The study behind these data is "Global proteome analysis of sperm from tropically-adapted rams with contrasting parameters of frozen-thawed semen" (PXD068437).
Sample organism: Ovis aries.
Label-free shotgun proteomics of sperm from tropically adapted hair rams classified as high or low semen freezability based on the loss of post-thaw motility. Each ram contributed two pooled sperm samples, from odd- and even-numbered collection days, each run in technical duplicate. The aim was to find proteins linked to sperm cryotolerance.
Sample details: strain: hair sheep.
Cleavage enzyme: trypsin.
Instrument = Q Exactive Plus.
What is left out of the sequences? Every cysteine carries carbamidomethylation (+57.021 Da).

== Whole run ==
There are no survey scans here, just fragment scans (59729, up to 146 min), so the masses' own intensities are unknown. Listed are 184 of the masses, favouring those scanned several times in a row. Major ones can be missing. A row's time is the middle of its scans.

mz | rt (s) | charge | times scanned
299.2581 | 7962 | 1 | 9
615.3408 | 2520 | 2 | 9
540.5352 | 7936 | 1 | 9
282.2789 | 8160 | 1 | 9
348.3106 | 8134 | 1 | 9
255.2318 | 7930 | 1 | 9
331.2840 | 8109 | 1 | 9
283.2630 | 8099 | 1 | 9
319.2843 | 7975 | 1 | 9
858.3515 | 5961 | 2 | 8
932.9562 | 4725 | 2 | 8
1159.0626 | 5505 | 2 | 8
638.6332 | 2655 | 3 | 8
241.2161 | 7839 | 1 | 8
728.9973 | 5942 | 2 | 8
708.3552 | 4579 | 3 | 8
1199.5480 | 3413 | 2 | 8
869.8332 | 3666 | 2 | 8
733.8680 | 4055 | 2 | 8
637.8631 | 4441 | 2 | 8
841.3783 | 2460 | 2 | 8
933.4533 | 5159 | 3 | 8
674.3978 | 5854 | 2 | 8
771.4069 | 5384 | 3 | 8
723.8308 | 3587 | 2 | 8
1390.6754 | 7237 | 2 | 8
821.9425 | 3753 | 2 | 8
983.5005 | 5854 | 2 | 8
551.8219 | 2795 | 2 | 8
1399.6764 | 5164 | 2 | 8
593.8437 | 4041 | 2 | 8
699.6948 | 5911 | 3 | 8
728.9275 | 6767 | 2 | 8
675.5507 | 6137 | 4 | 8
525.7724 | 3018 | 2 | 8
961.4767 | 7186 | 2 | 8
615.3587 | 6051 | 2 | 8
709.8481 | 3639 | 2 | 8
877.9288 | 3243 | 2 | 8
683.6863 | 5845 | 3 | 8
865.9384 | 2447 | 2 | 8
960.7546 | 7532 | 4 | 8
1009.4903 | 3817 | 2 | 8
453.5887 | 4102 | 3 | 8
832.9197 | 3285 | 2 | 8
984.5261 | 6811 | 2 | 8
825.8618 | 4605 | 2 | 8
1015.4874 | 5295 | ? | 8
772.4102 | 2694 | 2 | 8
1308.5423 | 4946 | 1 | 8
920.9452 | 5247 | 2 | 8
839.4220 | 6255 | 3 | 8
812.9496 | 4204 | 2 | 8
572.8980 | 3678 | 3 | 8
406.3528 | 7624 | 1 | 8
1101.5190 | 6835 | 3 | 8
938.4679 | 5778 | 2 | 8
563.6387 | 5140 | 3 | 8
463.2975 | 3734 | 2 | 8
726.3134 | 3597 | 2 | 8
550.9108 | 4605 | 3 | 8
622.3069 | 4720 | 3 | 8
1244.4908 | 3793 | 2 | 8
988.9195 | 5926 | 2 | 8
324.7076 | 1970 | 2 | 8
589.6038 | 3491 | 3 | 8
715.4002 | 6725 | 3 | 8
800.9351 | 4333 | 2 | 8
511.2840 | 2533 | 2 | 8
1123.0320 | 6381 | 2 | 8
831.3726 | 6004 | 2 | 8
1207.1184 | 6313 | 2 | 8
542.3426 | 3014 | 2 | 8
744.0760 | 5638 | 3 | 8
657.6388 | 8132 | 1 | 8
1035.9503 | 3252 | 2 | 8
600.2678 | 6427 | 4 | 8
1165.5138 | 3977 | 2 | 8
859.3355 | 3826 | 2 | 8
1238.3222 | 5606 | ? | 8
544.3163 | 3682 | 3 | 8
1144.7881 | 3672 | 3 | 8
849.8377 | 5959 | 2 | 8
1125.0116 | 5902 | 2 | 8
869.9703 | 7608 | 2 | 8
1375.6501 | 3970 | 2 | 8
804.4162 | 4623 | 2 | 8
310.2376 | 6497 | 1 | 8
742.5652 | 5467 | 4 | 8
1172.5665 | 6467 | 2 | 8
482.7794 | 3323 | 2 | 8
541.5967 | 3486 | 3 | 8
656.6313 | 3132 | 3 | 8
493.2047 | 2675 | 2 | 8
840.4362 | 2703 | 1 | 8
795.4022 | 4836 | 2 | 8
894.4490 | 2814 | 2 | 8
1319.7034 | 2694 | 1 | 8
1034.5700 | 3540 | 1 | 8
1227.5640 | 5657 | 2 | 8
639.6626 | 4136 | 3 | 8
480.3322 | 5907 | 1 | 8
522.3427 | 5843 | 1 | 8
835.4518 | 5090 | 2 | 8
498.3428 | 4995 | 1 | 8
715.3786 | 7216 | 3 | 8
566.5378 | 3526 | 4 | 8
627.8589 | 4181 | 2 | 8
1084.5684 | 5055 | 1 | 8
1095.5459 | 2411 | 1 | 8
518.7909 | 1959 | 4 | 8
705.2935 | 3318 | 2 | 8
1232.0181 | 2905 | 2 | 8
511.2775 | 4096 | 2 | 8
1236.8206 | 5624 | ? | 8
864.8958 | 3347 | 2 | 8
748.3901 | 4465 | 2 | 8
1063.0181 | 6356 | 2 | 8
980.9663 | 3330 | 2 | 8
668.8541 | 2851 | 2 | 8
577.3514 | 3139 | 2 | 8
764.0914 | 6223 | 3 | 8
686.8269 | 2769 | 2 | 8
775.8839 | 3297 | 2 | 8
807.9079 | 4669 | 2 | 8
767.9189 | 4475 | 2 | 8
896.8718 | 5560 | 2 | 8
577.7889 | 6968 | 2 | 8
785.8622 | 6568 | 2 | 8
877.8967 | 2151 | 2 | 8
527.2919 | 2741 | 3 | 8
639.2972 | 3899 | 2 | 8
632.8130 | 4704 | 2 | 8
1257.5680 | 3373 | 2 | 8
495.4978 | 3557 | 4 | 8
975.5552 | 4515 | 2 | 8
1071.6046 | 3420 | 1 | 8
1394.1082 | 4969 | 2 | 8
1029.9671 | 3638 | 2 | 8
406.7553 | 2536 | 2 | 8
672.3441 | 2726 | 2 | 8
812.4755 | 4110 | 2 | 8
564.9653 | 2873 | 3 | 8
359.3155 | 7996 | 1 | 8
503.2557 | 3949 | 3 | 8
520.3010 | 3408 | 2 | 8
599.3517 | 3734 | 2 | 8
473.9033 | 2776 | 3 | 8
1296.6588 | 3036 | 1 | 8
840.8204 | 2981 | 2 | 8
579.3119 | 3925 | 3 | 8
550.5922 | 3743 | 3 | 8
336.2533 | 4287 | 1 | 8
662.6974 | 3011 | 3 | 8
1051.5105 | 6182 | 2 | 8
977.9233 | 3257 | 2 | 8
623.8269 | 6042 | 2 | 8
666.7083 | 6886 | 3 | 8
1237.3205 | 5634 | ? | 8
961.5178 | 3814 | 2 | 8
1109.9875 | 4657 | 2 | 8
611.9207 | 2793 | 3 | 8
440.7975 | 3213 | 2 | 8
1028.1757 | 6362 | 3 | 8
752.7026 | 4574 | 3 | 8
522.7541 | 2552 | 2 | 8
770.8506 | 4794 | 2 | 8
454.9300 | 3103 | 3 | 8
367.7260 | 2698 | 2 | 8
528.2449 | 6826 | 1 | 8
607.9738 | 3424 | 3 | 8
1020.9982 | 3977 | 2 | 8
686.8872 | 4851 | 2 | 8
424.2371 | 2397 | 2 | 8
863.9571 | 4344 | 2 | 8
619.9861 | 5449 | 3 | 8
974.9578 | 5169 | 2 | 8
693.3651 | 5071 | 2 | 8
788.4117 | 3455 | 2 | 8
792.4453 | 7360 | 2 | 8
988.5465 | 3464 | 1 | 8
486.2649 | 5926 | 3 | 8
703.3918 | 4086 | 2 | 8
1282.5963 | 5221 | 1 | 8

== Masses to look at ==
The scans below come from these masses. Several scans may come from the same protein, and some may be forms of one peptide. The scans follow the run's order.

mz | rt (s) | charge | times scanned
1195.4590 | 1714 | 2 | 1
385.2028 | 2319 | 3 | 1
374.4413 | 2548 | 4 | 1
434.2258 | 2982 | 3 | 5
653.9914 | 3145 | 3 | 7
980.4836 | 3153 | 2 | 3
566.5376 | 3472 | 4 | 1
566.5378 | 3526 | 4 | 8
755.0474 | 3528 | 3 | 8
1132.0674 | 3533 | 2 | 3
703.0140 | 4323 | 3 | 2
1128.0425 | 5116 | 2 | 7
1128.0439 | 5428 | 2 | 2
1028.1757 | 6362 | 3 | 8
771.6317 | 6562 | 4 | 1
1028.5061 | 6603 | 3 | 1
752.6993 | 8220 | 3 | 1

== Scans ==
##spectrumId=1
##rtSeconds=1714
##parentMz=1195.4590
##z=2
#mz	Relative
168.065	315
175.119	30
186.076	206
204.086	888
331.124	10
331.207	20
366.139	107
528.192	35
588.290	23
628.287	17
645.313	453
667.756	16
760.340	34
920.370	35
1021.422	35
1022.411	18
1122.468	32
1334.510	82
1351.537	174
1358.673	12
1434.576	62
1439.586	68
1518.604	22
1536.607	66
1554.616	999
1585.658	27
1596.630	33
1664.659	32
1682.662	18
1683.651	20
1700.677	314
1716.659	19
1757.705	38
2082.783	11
Proposed sequence: DN[Glycan:HexNAc2Hex3Fuc1]TTCDGPCGVR (good)
From: Acrosin (ACR, Q9GL10)
Annotated peaks:
HexNAc-2H2O oxonium: 168.065
y1: 175.119
HexNAc-H2O oxonium: 186.076
HexNAc oxonium: 204.086
b3: 331.124
y3: 331.207
HexHexNAc oxonium: 366.139
Hex2HexNAc oxonium: 528.192
y5: 588.290
y6-17: 628.287
y6: 645.313
y7: 760.340
y8: 920.370
y9: 1021.422
y10: 1122.468
Y0: 1351.537
Y1: 1554.616
Y1+Fuc: 1700.677
Y2: 1757.705

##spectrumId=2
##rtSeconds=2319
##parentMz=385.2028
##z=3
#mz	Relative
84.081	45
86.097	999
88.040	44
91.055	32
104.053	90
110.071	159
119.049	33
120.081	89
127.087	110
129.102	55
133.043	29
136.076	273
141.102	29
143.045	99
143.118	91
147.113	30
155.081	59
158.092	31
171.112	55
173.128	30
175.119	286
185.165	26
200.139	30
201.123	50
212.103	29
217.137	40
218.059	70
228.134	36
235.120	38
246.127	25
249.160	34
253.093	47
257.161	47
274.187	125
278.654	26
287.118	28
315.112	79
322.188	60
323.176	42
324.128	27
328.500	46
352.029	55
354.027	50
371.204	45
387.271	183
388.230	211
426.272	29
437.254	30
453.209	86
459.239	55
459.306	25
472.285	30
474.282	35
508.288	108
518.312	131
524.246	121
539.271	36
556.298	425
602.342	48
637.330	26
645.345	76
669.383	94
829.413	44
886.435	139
Proposed sequence: IGPGCLPHFR (firm)
From: a variant or close relative of Acrosin (ACR, Q9GL10)
Annotated peaks:
imm L/I: 86.097
imm H: 110.071
imm F: 120.081
int. GP-28: 127.087
imm C(cam): 133.043
a2: 143.118
int. GP: 155.081
y1-17: 158.092
b2: 171.112
y1: 175.119
int. GPG: 212.103
int. GC: 218.059
int. PH: 235.120
y4^2: 278.654
int. PGC: 315.112
y2: 322.188
y8^3: 328.500
y4-17: 539.271
y4: 556.298
y5: 669.383
y6: 829.413
y7: 886.435

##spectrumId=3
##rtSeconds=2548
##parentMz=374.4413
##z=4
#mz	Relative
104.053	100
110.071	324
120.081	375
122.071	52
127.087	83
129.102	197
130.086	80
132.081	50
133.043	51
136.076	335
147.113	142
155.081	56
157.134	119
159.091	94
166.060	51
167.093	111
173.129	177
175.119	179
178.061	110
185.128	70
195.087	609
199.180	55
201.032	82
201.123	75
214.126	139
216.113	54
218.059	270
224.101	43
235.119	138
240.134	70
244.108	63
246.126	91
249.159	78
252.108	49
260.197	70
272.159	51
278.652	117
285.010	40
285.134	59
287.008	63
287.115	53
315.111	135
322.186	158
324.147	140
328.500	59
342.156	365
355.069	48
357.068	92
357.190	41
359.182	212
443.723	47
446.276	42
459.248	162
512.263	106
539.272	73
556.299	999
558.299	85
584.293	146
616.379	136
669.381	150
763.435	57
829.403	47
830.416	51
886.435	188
Relative to scan 2, this peptide measures about 341.15 Da heavier. Recurring here: scan 2's y1, y2, y4, y4^2, y5, y6, y7 and y8^3. Moved by the same mass: scan 2's b2 to 512.263 (b5 here).
Proposed sequence: GHFIGPGCLPHFR (firm)
From: a variant or close relative of Acrosin (ACR, Q9GL10)
Annotated peaks:
imm H: 110.071
imm F: 120.081
int. GP-28: 127.087
imm C(cam): 133.043
int. GP: 155.081
a2: 167.093
y1: 175.119
b2: 195.087
int. GC: 218.059
int. PH: 235.119
y4^2: 278.652
int. HF: 285.134
int. PGC: 315.111
y2: 322.186
b3-18: 324.147
y8^3: 328.500
b3: 342.156
y7^2: 443.723
y3: 459.248
b5: 512.263
y4-17: 539.272
y4: 556.299
y5: 669.381
y6: 829.403
y7: 886.435

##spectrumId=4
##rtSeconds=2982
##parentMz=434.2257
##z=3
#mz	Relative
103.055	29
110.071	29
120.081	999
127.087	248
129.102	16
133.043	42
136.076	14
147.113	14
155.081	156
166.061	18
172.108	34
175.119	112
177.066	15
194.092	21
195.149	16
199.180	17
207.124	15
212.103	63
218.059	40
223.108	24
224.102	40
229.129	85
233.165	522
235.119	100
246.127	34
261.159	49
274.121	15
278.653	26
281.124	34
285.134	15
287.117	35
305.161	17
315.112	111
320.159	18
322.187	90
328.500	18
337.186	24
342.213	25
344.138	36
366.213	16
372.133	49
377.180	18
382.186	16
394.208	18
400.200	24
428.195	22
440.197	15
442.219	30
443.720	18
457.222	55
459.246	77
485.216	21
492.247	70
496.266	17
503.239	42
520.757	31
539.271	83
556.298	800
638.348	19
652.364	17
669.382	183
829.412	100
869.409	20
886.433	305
Relative to scan 2, the neutral mass is about 147.07 Da heavier. The peaks in common include scan 2's y1, y2, y4, y4^2, y5, y6, y7 and y8^3.
Proposed sequence: FIGPGCLPHFR (firm)
From: a variant or close relative of Acrosin (ACR, Q9GL10)
Annotated peaks:
imm H: 110.071
imm F: 120.081
int. GP-28: 127.087
imm C(cam): 133.043
int. GP: 155.081
y1: 175.119
int. PH-28: 207.124
int. GPG: 212.103
int. GC: 218.059
a2: 233.165
int. PH: 235.119
int. CL-28: 246.127
b2: 261.159
int. CL: 274.121
y4^2: 278.653
int. HF: 285.134
y2-17: 305.161
int. PGC: 315.112
y2: 322.187
y8^3: 328.500
int. GPGC: 372.133
int. PHF: 382.186
int. PGCL: 428.195
y3-17: 442.219
y7^2: 443.720
y3: 459.246
y8^2: 492.247
y9^2: 520.757
y4-17: 539.271
y4: 556.298
y5: 669.382
y6: 829.412
y7-17: 869.409
y7: 886.433

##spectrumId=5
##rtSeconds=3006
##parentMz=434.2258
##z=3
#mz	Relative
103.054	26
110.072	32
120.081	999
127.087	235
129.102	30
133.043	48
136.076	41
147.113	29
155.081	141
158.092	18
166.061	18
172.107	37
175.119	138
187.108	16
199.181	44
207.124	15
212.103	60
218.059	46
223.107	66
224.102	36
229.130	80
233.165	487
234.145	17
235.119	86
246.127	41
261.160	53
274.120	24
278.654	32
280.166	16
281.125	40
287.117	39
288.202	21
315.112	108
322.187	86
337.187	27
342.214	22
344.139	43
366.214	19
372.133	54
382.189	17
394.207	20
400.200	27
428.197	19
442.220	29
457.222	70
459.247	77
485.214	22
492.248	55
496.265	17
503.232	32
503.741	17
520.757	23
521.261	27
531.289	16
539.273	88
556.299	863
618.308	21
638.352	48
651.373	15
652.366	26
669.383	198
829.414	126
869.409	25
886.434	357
The same precursor as scan 4 and at about the same time. Shared peaks include scan 4's y3, y4, y4^2, y5, y6, y7, y8^2 and y9^2.
Proposed sequence: FIGPGCLPHFR (firm)
From: a variant or close relative of Acrosin (ACR, Q9GL10)
Annotated peaks:
imm H: 110.072
imm F: 120.081
int. GP-28: 127.087
imm C(cam): 133.043
int. GP: 155.081
y1-17: 158.092
y1: 175.119
int. PH-28: 207.124
int. GPG: 212.103
int. GC: 218.059
a2: 233.165
int. PH: 235.119
int. CL-28: 246.127
b2: 261.160
int. CL: 274.120
y4^2: 278.654
int. PGC: 315.112
y2: 322.187
int. GPGC: 372.133
int. PHF: 382.189
int. PGCL: 428.197
y3-17: 442.220
y3: 459.247
y8^2: 492.248
y9^2: 520.757
y9^2+i: 521.261
y4-17: 539.273
y4: 556.299
y5: 669.383
y6: 829.414
y7-17: 869.409
y7: 886.434

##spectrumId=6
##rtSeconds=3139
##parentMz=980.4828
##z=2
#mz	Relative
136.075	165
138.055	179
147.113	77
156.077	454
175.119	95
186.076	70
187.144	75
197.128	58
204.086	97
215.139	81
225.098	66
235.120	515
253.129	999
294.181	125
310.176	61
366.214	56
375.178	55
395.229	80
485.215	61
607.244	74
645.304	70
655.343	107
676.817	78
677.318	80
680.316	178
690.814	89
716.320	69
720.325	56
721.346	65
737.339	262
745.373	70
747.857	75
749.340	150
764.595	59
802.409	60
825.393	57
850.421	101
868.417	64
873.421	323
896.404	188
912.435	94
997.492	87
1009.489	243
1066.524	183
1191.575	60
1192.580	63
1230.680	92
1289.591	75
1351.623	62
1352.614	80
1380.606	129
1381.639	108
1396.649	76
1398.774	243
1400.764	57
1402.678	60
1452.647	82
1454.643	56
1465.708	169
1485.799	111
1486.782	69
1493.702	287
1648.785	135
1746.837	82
Proposed sequence: ITPPVTCGHFIGPGCLPH (firm)
From: a variant or close relative of Acrosin (ACR, Q9GL10)
Annotated peaks:
y1: 156.077
a2: 187.144
b2-18: 197.128
b2: 215.139
y2-18: 235.120
y2: 253.129
b3-18: 294.181
y3: 366.214
int. TPPV: 395.229
y6: 680.316
y7: 737.339
y8: 850.421
y16^2: 873.421
y9: 997.492
y11: 1191.575
y11+i: 1192.580
y13: 1452.647
y15: 1648.785

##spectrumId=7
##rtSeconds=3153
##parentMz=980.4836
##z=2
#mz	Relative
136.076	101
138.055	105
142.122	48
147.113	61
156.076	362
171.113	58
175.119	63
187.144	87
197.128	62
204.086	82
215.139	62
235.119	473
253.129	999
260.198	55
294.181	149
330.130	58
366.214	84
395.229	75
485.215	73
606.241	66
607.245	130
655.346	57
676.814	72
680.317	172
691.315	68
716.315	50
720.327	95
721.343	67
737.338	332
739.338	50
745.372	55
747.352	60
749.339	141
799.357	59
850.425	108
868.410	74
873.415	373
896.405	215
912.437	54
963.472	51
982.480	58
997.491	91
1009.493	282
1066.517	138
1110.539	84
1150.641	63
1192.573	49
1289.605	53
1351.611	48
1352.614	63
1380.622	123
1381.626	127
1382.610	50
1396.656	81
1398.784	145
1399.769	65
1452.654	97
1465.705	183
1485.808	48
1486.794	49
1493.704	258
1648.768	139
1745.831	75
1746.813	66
Same precursor as scan 6 and at about the same time. Shared peaks include scan 6's y3, y6, y7, y8, y9, y13, y15 and y16^2.
Proposed sequence: ITPPVTCGHFIGPGCLPH (firm)
From: a variant or close relative of Acrosin (ACR, Q9GL10)
Annotated peaks:
y1: 156.076
int. IG: 171.113
a2: 187.144
b2-18: 197.128
b2: 215.139
y2-18: 235.119
y2: 253.129
b3-18: 294.181
y3: 366.214
int. TPPV: 395.229
y6: 680.317
y7: 737.338
y8: 850.425
y16^2: 873.415
b9: 963.472
y9: 997.491
b10: 1110.539
y12: 1351.611
y12+i: 1352.614
y13: 1452.654
y15: 1648.768
y16: 1745.831

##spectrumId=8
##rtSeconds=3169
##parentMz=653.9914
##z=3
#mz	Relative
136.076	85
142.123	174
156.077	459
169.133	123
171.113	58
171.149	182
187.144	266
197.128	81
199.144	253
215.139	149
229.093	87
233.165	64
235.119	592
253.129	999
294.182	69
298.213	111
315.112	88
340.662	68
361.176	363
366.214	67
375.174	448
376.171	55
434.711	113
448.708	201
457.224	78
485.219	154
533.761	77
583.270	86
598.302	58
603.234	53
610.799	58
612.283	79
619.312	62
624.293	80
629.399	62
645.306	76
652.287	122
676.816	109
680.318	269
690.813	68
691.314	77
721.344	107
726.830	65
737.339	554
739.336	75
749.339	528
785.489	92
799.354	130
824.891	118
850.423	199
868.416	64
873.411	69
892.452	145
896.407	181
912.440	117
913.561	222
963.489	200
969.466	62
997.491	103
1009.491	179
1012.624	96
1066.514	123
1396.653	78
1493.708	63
The same neutral mass as scan 7, at another charge and at about the same time. The peaks in common include that scan's y1, y2, y3, y6, y7, y8, y9 and y16^2.
Proposed sequence: ITPPVTCGHFIGPGCLPH (firm)
From: a variant or close relative of Acrosin (ACR, Q9GL10)
Annotated peaks:
y1: 156.077
a2: 187.144
b2-18: 197.128
b2: 215.139
y2-18: 235.119
y2: 253.129
b3-18: 294.182
int. PGC: 315.112
y6^2: 340.662
y3: 366.214
y5: 583.270
int. PPVTCG: 612.283
int. PVTCGH: 652.287
y6: 680.318
y13^2: 726.830
y7: 737.339
y15^2: 824.891
y8: 850.423
y16^2: 873.411
y9: 997.491

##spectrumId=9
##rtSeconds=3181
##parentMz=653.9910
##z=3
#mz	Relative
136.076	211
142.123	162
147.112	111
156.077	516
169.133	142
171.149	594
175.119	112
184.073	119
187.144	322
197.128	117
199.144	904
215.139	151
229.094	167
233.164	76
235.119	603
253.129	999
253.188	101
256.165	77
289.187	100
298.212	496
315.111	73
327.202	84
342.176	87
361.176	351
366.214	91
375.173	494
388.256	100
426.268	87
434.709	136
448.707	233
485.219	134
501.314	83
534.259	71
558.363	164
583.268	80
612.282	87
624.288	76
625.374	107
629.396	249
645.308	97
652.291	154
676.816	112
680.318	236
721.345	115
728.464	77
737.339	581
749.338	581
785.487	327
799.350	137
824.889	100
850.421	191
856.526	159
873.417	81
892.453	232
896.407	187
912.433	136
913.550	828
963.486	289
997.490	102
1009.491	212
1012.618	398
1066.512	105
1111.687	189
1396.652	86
Same neutral mass as scan 6, at another charge. Shared peaks include scan 6's y1, y2, y3, y6, y7, y8, y9 and y16^2.
Proposed sequence: ITPPVTCGHFIGPGCLPH (firm)
From: a variant or close relative of Acrosin (ACR, Q9GL10)
Annotated peaks:
y1: 156.077
a2: 187.144
b2-18: 197.128
b2: 215.139
y2-18: 235.119
y2: 253.129
int. PGC: 315.111
y3: 366.214
y5: 583.268
int. PPVTCG: 612.282
int. PVTCGH: 652.291
y6: 680.318
y7: 737.339
y15^2: 824.889
y8: 850.421
y16^2: 873.417
y9: 997.490

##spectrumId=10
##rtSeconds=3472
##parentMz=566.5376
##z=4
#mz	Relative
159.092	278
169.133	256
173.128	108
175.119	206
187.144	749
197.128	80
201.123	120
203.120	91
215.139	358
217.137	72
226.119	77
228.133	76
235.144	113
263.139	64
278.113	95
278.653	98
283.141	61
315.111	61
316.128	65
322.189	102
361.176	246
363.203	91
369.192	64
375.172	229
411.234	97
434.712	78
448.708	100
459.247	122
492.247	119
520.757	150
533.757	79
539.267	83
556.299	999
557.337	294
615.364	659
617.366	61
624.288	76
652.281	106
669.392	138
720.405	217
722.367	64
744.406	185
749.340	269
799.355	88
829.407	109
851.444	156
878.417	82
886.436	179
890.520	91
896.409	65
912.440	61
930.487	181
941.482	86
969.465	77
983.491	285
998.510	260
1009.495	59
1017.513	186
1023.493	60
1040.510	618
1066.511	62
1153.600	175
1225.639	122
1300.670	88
Against scan 7, this peptide measures about 303.17 Da heavier. The peaks in common include that scan's b2. Moved by the same mass: scan 7's y1 to 459.247 (y3 here), y2 to 556.299 (y4 here), y3 to 669.392 (y5 here), y6 to 983.491 (y8 here), y7 to 1040.510 (y9 here).
Proposed sequence: ITPPVTCGHFIGPGCLPHFR (firm)
From: a variant or close relative of Acrosin (ACR, Q9GL10)
Annotated peaks:
int. VT-28: 173.128
y1: 175.119
a2: 187.144
b2-18: 197.128
int. VT: 201.123
b2: 215.139
y4^2: 278.653
int. PGC: 315.111
y2: 322.189
y3: 459.247
y8^2: 492.247
y9^2: 520.757
y4-17: 539.267
y4: 556.299
y5: 669.392
y6: 829.407
y15^2: 878.417
y7: 886.436
y8: 983.491
y9-17: 1023.493
y9: 1040.510
y19-18^2: 1066.511
y10: 1153.600
y11: 1300.670

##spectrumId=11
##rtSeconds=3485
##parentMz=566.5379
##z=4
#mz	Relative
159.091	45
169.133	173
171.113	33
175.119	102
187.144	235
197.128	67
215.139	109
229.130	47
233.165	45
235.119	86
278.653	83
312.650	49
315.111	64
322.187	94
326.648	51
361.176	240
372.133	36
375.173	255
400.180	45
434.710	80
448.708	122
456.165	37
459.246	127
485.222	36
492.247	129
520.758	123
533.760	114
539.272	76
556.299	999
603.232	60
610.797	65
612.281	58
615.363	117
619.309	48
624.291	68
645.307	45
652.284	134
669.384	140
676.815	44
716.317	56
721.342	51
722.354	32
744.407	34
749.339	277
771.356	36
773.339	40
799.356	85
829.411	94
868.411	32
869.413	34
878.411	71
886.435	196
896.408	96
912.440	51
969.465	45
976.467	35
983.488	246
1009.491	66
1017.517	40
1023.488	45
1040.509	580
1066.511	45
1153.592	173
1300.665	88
Same precursor as scan 10 and at about the same time. Shared peaks include scan 10's y7, y8, y8^2, y9, y9^2, y10, y11 and y15^2.
Proposed sequence: ITPPVTCGHFIGPGCLPHFR (firm)
From: a variant or close relative of Acrosin (ACR, Q9GL10)
Annotated peaks:
int. IG: 171.113
y1: 175.119
a2: 187.144
b2-18: 197.128
b2: 215.139
int. PH: 235.119
y4^2: 278.653
int. PGC: 315.111
y2: 322.187
int. GPGC: 372.133
int. TCGH: 456.165
y3: 459.246
y8^2: 492.247
y9^2: 520.758
y4-17: 539.272
y4: 556.299
int. PPVTCG: 612.281
int. PVTCGH: 652.284
y5: 669.384
y6: 829.411
y7-17: 869.413
y15^2: 878.411
y7: 886.435
y17^2: 976.467
y8: 983.488
y9-17: 1023.488
y9: 1040.509
y19-18^2: 1066.511
y10: 1153.592
y11: 1300.665

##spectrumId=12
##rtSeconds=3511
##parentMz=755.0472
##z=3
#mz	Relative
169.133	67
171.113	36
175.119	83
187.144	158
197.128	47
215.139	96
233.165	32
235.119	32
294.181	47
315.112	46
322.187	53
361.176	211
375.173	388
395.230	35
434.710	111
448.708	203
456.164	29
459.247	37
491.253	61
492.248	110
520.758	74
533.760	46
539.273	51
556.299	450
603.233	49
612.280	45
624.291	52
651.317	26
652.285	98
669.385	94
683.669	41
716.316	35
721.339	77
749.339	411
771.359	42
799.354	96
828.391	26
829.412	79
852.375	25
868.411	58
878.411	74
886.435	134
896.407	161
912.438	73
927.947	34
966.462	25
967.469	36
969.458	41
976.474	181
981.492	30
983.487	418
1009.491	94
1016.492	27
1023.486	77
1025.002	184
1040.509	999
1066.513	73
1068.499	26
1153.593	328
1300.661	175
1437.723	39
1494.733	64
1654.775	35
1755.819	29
The same neutral mass as scan 10, at another charge. Shared peaks include that scan's y7, y8, y8^2, y9, y9^2, y10, y11 and y15^2.
Proposed sequence: ITPPVTCGHFIGPGCLPHFR (firm)
From: a variant or close relative of Acrosin (ACR, Q9GL10)
Annotated peaks:
int. IG: 171.113
y1: 175.119
a2: 187.144
b2-18: 197.128
b2: 215.139
int. PH: 235.119
b3-18: 294.181
int. PGC: 315.112
y2: 322.187
int. TPPV: 395.230
int. TCGH: 456.164
y3: 459.247
y8^2: 492.248
y9^2: 520.758
y4-17: 539.273
y4: 556.299
int. PPVTCG: 612.280
y17^3: 651.317
int. PVTCGH: 652.285
y5: 669.385
y18^3: 683.669
y6: 829.412
y15^2: 878.411
y7: 886.435
y16^2: 927.947
y8-17: 966.462
y17-18^2: 967.469
y17^2: 976.474
y8: 983.487
y18-17^2: 1016.492
y9-17: 1023.486
y18^2: 1025.002
y9: 1040.509
y19-18^2: 1066.513
y10: 1153.593
y11: 1300.661
y12: 1437.723
y13: 1494.733
y14: 1654.775
y15: 1755.819

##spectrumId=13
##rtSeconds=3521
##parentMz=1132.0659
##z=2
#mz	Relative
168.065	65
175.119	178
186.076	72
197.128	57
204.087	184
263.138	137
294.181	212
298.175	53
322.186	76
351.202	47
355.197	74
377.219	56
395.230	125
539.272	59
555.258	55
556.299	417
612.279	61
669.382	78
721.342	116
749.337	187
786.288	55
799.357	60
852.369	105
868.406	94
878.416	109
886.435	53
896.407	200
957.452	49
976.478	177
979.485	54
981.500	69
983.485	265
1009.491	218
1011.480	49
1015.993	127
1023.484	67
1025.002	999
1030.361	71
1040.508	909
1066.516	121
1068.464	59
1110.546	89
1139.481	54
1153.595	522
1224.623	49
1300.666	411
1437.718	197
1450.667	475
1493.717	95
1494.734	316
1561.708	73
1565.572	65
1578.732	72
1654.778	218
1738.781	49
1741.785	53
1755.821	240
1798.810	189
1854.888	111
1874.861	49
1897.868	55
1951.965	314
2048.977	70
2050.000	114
The same neutral mass as scan 12, at another charge and at about the same time. Recurring here: that scan's y11, y12, y13, y14, y15, y15^2, y17^2 and y18^2.
Proposed sequence: ITPPVTCGHFIGPGCLPHFR (firm)
From: a variant or close relative of Acrosin (ACR, Q9GL10)
Annotated peaks:
y1: 175.119
b2-18: 197.128
b3-18: 294.181
int. PVT: 298.175
y2: 322.186
int. TPPV: 395.230
y4-17: 539.272
int. PPVTC: 555.258
y4: 556.299
int. PPVTCG: 612.279
y5: 669.382
y15^2: 878.416
y7: 886.435
y17^2: 976.478
y8: 983.485
y18-18^2: 1015.993
y9-17: 1023.484
y18^2: 1025.002
y9: 1040.508
y19-18^2: 1066.516
b10: 1110.546
y10: 1153.595
y11: 1300.666
y12: 1437.718
y13: 1494.734
y14: 1654.778
y15-17: 1738.781
y15: 1755.821
y16: 1854.888
y17: 1951.965
y18: 2048.977

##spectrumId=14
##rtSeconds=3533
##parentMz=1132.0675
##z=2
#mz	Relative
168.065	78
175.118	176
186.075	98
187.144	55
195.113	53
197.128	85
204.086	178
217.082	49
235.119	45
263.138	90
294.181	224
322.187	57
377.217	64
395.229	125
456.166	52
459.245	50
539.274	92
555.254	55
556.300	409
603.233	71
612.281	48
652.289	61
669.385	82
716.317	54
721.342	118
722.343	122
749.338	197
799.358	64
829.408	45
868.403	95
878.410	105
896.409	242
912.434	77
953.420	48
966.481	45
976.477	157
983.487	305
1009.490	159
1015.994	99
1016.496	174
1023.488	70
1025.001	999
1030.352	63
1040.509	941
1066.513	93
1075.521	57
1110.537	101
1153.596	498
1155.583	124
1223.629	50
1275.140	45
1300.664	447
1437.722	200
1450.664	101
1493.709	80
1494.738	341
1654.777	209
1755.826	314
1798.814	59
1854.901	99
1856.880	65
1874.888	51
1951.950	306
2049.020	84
The same neutral mass as scan 12, at another charge and at about the same time. Recurring here: scan 12's y11, y12, y13, y14, y15, y15^2, y17^2 and y18^2.
Proposed sequence: ITPPVTCGHFIGPGCLPHFR (firm)
From: a variant or close relative of Acrosin (ACR, Q9GL10)
Annotated peaks:
y1: 175.118
a2: 187.144
int. PP: 195.113
b2-18: 197.128
int. PH: 235.119
b3-18: 294.181
y2: 322.187
int. TPPV: 395.229
int. TCGH: 456.166
y3: 459.245
y4-17: 539.274
y4: 556.300
int. PPVTCG: 612.281
int. PVTCGH: 652.289
y5: 669.385
y6: 829.408
y15^2: 878.410
y17^2: 976.477
y8: 983.487
y18-18^2: 1015.994
y18-17^2: 1016.496
y9-17: 1023.488
y18^2: 1025.001
y9: 1040.509
y19-18^2: 1066.513
y19^2: 1075.521
b10: 1110.537
y10: 1153.596
b11: 1223.629
y11: 1300.664
y12: 1437.722
y13: 1494.738
y14: 1654.777
y15: 1755.826
y16: 1854.901
y17: 1951.950
y18: 2049.020

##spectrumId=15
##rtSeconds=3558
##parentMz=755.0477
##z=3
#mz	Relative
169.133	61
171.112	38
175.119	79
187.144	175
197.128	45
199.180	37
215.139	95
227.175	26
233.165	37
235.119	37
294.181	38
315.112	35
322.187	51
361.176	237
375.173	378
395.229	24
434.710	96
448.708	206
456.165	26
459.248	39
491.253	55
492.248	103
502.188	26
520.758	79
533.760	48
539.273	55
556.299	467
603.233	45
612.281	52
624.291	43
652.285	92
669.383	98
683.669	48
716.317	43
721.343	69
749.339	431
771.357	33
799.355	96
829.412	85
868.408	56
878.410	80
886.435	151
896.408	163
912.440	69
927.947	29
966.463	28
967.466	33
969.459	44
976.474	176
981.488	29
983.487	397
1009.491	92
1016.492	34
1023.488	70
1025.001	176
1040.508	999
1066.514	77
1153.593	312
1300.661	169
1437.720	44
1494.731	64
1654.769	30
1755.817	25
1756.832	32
Same neutral mass as scan 10, in a different charge state. Shared peaks include that scan's y7, y8, y8^2, y9, y9^2, y10, y11 and y15^2.
Proposed sequence: ITPPVTCGHFIGPGCLPHFR (firm)
From: a variant or close relative of Acrosin (ACR, Q9GL10)
Annotated peaks:
int. IG: 171.112
y1: 175.119
a2: 187.144
b2-18: 197.128
b2: 215.139
int. PH: 235.119
b3-18: 294.181
int. PGC: 315.112
y2: 322.187
int. TPPV: 395.229
int. TCGH: 456.165
y3: 459.248
y8^2: 492.248
int. CGHF: 502.188
y9^2: 520.758
y4-17: 539.273
y4: 556.299
int. PPVTCG: 612.281
int. PVTCGH: 652.285
y5: 669.383
y18^3: 683.669
y6: 829.412
y15^2: 878.410
y7: 886.435
y16^2: 927.947
y8-17: 966.463
y17-18^2: 967.466
y17^2: 976.474
y8: 983.487
y18-17^2: 1016.492
y9-17: 1023.488
y18^2: 1025.001
y9: 1040.508
y19-18^2: 1066.514
y10: 1153.593
y11: 1300.661
y12: 1437.720
y13: 1494.731
y14: 1654.769
y15: 1755.817
y15+i: 1756.832

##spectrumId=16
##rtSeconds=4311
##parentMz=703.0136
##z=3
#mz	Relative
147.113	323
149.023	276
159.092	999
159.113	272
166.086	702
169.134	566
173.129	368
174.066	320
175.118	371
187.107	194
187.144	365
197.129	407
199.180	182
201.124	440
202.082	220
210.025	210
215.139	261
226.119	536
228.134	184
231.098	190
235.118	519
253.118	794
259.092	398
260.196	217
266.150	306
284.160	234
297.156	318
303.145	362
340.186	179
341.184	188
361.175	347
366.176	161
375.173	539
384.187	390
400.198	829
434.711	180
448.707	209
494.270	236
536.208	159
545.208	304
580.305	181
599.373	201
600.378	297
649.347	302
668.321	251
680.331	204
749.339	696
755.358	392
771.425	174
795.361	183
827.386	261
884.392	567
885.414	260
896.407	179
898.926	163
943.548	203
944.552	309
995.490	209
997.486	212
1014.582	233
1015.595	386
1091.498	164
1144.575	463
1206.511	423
Relative to scan 7, the neutral mass is about 147.07 Da heavier. Shared peaks include that scan's b2. Moved by the same mass: that scan's y1 to 303.145 (y2 here), y2 to 400.198 (y3 here), y6 to 827.386 (y7 here), y8 to 997.486 (y9 here).
Proposed sequence: ITPPVTCGHFIGPGCLPHF (good)
From: a variant or close relative of Acrosin (ACR, Q9GL10)
Annotated peaks:
y1: 166.086
a2: 187.144
b2-18: 197.129
b2: 215.139
y2: 303.145
y3: 400.198
y7: 827.386
y9: 997.486

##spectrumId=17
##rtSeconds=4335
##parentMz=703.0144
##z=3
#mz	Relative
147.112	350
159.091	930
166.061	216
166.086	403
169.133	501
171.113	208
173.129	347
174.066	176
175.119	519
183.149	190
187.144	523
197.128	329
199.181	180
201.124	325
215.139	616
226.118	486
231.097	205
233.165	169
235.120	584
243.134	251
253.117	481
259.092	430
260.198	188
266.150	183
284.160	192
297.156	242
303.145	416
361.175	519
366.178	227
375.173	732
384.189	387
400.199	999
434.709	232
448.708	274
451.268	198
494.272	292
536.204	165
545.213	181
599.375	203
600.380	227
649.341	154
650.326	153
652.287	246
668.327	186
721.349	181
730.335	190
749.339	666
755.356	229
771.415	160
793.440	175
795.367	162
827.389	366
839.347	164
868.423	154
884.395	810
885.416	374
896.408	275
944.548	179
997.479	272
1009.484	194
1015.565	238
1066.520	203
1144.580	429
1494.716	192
The same precursor as scan 16 and at about the same time. The peaks in common include scan 16's b2, y1, y2, y3, y7 and y9.
Proposed sequence: ITPPVTCGHFIGPGCLPHF (firm)
From: a variant or close relative of Acrosin (ACR, Q9GL10)
Annotated peaks:
y1: 166.086
a2: 187.144
b2-18: 197.128
b2: 215.139
y2: 303.145
y3: 400.199
int. PVTCGH: 652.287
y6: 730.335
y7: 827.389
y8: 884.395
y9: 997.479

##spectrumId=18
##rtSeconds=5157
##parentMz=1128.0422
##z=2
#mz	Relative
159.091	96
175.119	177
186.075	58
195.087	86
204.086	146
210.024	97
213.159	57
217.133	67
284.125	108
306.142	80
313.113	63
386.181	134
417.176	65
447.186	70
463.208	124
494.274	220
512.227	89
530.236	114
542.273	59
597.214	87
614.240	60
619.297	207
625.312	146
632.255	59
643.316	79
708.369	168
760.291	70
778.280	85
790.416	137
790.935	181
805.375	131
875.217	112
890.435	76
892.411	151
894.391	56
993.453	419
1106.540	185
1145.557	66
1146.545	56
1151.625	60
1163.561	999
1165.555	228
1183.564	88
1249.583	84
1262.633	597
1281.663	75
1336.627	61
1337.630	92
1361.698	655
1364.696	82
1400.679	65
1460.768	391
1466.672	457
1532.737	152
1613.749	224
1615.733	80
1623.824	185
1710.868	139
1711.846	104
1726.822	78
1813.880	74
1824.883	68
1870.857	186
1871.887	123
Proposed sequence: DSVENSYVVVGITSWGVGCAR (firm)
From: a variant or close relative of Acrosin (ACR, Q9GL10)
Annotated peaks:
imm W: 159.091
y1: 175.119
b3-18: 284.125
y4: 463.208
b6-18: 614.240
y6: 619.297
b6: 632.255
b7-17: 778.280
y7: 805.375
y8: 892.411
b8: 894.391
b9: 993.453
y10: 1106.540
y11-18: 1145.557
y11-17: 1146.545
y11: 1163.561
b12: 1262.633
y13: 1361.698
y14: 1460.768
y15: 1623.824
y16: 1710.868

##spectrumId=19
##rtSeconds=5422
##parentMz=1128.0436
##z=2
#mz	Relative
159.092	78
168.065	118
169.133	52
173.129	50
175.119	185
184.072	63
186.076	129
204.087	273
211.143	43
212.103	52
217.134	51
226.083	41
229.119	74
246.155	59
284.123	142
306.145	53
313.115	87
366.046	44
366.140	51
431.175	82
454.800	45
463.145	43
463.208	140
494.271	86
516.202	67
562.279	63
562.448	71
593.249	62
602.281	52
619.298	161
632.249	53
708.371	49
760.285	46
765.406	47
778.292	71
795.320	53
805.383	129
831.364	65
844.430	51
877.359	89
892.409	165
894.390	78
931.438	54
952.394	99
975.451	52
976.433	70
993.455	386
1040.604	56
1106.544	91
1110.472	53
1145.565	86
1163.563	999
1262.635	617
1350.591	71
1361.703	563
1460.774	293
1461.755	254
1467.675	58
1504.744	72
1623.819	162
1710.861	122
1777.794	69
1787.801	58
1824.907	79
The same precursor as scan 18, but 4 min later. Shared peaks include scan 18's y7, y8, y10, y11, y13, y14, y15 and y16.
Proposed sequence: DSVENSYVVVGITSWGVGCAR (firm)
From: a variant or close relative of Acrosin (ACR, Q9GL10)
Annotated peaks:
imm W: 159.092
y1: 175.119
int. VE: 229.119
y2: 246.155
b3-18: 284.123
b4: 431.175
y4: 463.208
y5: 562.279
y6-17: 602.281
y6: 619.298
b6: 632.249
b7-17: 778.292
b7: 795.320
y7: 805.383
b8-17: 877.359
y8: 892.409
b8: 894.390
b9-18: 975.451
b9-17: 976.433
b9: 993.455
y10: 1106.544
y11-18: 1145.565
y11: 1163.563
b12: 1262.635
y13: 1361.703
y14: 1460.774
y15: 1623.819
y16: 1710.861
y17: 1824.907

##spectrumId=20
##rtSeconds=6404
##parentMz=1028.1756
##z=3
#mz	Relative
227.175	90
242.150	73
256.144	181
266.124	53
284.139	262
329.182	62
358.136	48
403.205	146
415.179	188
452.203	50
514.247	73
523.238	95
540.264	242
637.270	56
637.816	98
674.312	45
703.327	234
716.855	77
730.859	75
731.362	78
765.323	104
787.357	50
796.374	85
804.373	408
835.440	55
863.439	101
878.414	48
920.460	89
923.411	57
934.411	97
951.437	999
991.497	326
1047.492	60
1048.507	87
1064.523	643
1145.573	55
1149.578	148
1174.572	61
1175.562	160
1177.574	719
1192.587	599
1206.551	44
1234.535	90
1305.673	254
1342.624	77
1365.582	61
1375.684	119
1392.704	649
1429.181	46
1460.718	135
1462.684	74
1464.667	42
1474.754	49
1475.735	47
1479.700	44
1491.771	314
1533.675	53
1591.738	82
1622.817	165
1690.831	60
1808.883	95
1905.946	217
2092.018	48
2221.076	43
Proposed sequence: IIGGQDAAHGAWPWMVSLQIFTYHNNR (firm)
From: Acrosin (ACR, Q9GL10)
Annotated peaks:
b2: 227.175
int. LQ: 242.150
int. WP-28: 256.144
int. AHG: 266.124
int. WP: 284.139
int. SLQ: 329.182
int. GGQD: 358.136
y3: 403.205
int. PWM: 415.179
int. HGAW: 452.203
int. PWMV: 514.247
y4-17: 523.238
y4: 540.264
b13^2: 637.816
y5: 703.327
b14^2: 730.859
b14^2+i: 731.362
y6-17: 787.357
b15^2: 796.374
y6: 804.373
a9: 835.440
b9: 863.439
b10: 920.460
y7-17: 934.411
y7: 951.437
b11: 991.497
y8-17: 1047.492
y8: 1064.523
a12: 1149.578
y9-18: 1174.572
y9-17: 1175.562
b12: 1177.574
y9: 1192.587
y10: 1305.673
y11-17: 1375.684
y11: 1392.704
b14: 1460.718
y12-17: 1474.754
y12: 1491.771
b15: 1591.738
y13: 1622.817
b16: 1690.831
y14: 1808.883
y15: 1905.946
y16: 2092.018

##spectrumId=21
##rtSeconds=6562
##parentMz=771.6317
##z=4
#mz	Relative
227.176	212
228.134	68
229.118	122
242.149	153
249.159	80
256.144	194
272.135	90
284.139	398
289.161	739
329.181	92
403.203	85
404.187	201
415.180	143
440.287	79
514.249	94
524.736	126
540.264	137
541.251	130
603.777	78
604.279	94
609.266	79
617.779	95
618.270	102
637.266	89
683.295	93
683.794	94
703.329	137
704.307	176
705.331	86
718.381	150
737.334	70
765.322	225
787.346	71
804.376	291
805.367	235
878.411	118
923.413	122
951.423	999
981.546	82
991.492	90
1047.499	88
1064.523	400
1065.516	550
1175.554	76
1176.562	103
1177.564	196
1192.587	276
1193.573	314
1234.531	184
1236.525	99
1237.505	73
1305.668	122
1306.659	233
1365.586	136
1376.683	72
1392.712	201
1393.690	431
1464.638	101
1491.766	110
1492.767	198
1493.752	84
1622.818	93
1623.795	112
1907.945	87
Compared with scan 20, the neutral mass is about 0.99 Da heavier. Recurring here: that scan's b2, b11 and b12. Moved by the same mass: that scan's y4 to 541.251, y5 to 704.307, y6 to 805.367, y8 to 1065.516, y9 to 1193.573.
Proposed sequence: IIGGQDAAHGAWPWMVSLQIFTYHN[Deamidated]NR (fair); alternatively IIGGQDAAHGAWPWMVSLQ[Deamidated]IFTYHNNR (speculative); alternatively IIGGQDAAHGAWPWMVSLQIFTYHNNR picked at isotope +1 (speculative)
From: Acrosin (ACR, Q9GL10)
Annotated peaks (top candidate):
b2: 227.176
int. IGG: 228.134
int. LQ: 242.149
int. WP-28: 256.144
y2-17: 272.135
int. WP: 284.139
y2: 289.161
int. SLQ: 329.181
y3: 404.187
int. PWM: 415.180
int. PWMV: 514.249
y8-17^2: 524.736
y4: 541.251
y5: 704.307
y6-18: 787.346
y6: 805.367
b11: 991.492
y8-18: 1047.499
y8: 1065.516
y9-18: 1175.554
y9-17: 1176.562
b12: 1177.564
y9: 1193.573
y10: 1306.659
y11-17: 1376.683
y11: 1393.690
y12: 1492.767
y13: 1623.795

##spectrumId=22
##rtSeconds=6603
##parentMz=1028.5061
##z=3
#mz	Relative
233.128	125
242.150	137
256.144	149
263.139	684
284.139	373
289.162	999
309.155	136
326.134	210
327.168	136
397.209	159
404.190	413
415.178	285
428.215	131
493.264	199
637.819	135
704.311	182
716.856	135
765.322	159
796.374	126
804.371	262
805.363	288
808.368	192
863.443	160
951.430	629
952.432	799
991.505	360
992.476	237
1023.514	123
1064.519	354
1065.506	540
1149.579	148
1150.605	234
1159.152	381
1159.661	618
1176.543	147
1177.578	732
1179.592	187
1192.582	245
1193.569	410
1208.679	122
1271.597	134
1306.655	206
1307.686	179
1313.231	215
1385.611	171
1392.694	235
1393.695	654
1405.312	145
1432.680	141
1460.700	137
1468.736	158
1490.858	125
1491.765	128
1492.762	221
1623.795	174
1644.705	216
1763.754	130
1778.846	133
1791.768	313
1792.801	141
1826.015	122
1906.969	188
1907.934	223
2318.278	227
Against scan 20, the neutral mass is about 0.99 Da heavier. Shared peaks include scan 20's b9, b11, b12, b13^2, b14 and b15^2. Moved by the same mass: that scan's y3 to 404.190, y5 to 704.311, y6 to 805.363, y7 to 952.432, y8 to 1065.506.
Proposed sequence: IIGGQDAAHGAWPWMVSLQIFTYHN[Deamidated]NR (firm)
From: Acrosin (ACR, Q9GL10)
Annotated peaks:
y2: 289.162
y3: 404.190
int. PWM: 415.178
b13^2: 637.819
y5: 704.311
b15^2: 796.374
y6: 805.363
b9: 863.443
y7: 952.432
b11: 991.505
y8: 1065.506
a12: 1149.579
y9-17: 1176.543
b12: 1177.578
y9: 1193.569
y10: 1306.655
y11: 1393.695
b14: 1460.700
y12: 1492.762
y13: 1623.795

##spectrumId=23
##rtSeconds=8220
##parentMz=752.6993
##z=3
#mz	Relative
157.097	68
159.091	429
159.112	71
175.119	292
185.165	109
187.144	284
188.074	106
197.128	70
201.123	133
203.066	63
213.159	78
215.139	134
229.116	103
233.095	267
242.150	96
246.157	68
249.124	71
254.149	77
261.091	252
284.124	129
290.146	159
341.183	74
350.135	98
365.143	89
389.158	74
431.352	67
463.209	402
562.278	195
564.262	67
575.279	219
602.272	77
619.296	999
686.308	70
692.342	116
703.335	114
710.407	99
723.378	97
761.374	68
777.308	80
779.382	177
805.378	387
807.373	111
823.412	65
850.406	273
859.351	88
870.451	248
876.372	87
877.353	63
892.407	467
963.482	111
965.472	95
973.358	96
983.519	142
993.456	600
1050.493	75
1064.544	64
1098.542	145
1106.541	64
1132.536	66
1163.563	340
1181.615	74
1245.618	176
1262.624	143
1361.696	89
Proposed sequence: DSVENSYVVVGITSWGVGCAR picked at isotope +1 (firm)
From: a variant or close relative of Acrosin (ACR, Q9GL10)
Annotated peaks:
int. VG: 157.097
imm W: 159.091
y1: 175.119
int. IT-28: 187.144
int. IT-18: 197.128
int. VE-28: 201.123
b2: 203.066
int. IT: 215.139
int. VE: 229.116
y2: 246.157
b3-18: 284.124
int. NSY: 365.143
y3-17: 389.158
y4: 463.209
y5: 562.278
y6-17: 602.272
y6: 619.296
b7-18: 777.308
y7: 805.378
b8-18: 876.372
b8-17: 877.353
y8: 892.407
b9: 993.456
y10: 1106.541
y11: 1163.563
b12: 1262.624
y13: 1361.696

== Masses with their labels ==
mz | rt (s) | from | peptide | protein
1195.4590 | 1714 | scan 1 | DN[Glycan:HexNAc2Hex3Fuc1]TTCDGPCGVR | ACR
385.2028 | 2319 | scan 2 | IGPGCLPHFR | a variant or close relative of ACR
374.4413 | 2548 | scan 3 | GHFIGPGCLPHFR | a variant or close relative of ACR
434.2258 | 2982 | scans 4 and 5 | FIGPGCLPHFR | a variant or close relative of ACR
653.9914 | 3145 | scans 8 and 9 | ITPPVTCGHFIGPGCLPH | a variant or close relative of ACR
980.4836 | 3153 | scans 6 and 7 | ITPPVTCGHFIGPGCLPH | a variant or close relative of ACR
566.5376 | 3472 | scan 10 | ITPPVTCGHFIGPGCLPHFR | a variant or close relative of ACR
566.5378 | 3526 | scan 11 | ITPPVTCGHFIGPGCLPHFR | a variant or close relative of ACR
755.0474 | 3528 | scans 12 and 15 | ITPPVTCGHFIGPGCLPHFR | a variant or close relative of ACR
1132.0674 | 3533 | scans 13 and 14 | ITPPVTCGHFIGPGCLPHFR | a variant or close relative of ACR
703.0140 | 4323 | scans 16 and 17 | ITPPVTCGHFIGPGCLPHF | a variant or close relative of ACR
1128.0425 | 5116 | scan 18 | DSVENSYVVVGITSWGVGCAR | a variant or close relative of ACR
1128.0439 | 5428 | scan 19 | DSVENSYVVVGITSWGVGCAR | a variant or close relative of ACR
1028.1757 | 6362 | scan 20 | IIGGQDAAHGAWPWMVSLQIFTYHNNR | ACR
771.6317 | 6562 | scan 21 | IIGGQDAAHGAWPWMVSLQIFTYHN[Deamidated]NR (modification uncertain) | ACR
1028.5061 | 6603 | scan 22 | IIGGQDAAHGAWPWMVSLQIFTYHN[Deamidated]NR | ACR
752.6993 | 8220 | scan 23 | DSVENSYVVVGITSWGVGCAR picked at isotope +1 | a variant or close relative of ACR

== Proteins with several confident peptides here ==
- Scans 1, 2, 3, 4, 5, 6, 7, 8, 9, 10, 11, 12, 13, 14, 15, 16, 17, 18, 19, 20, 21, 22 and 23: 9 peptides of Acrosin (ACR, Q9GL10) or of its close relatives.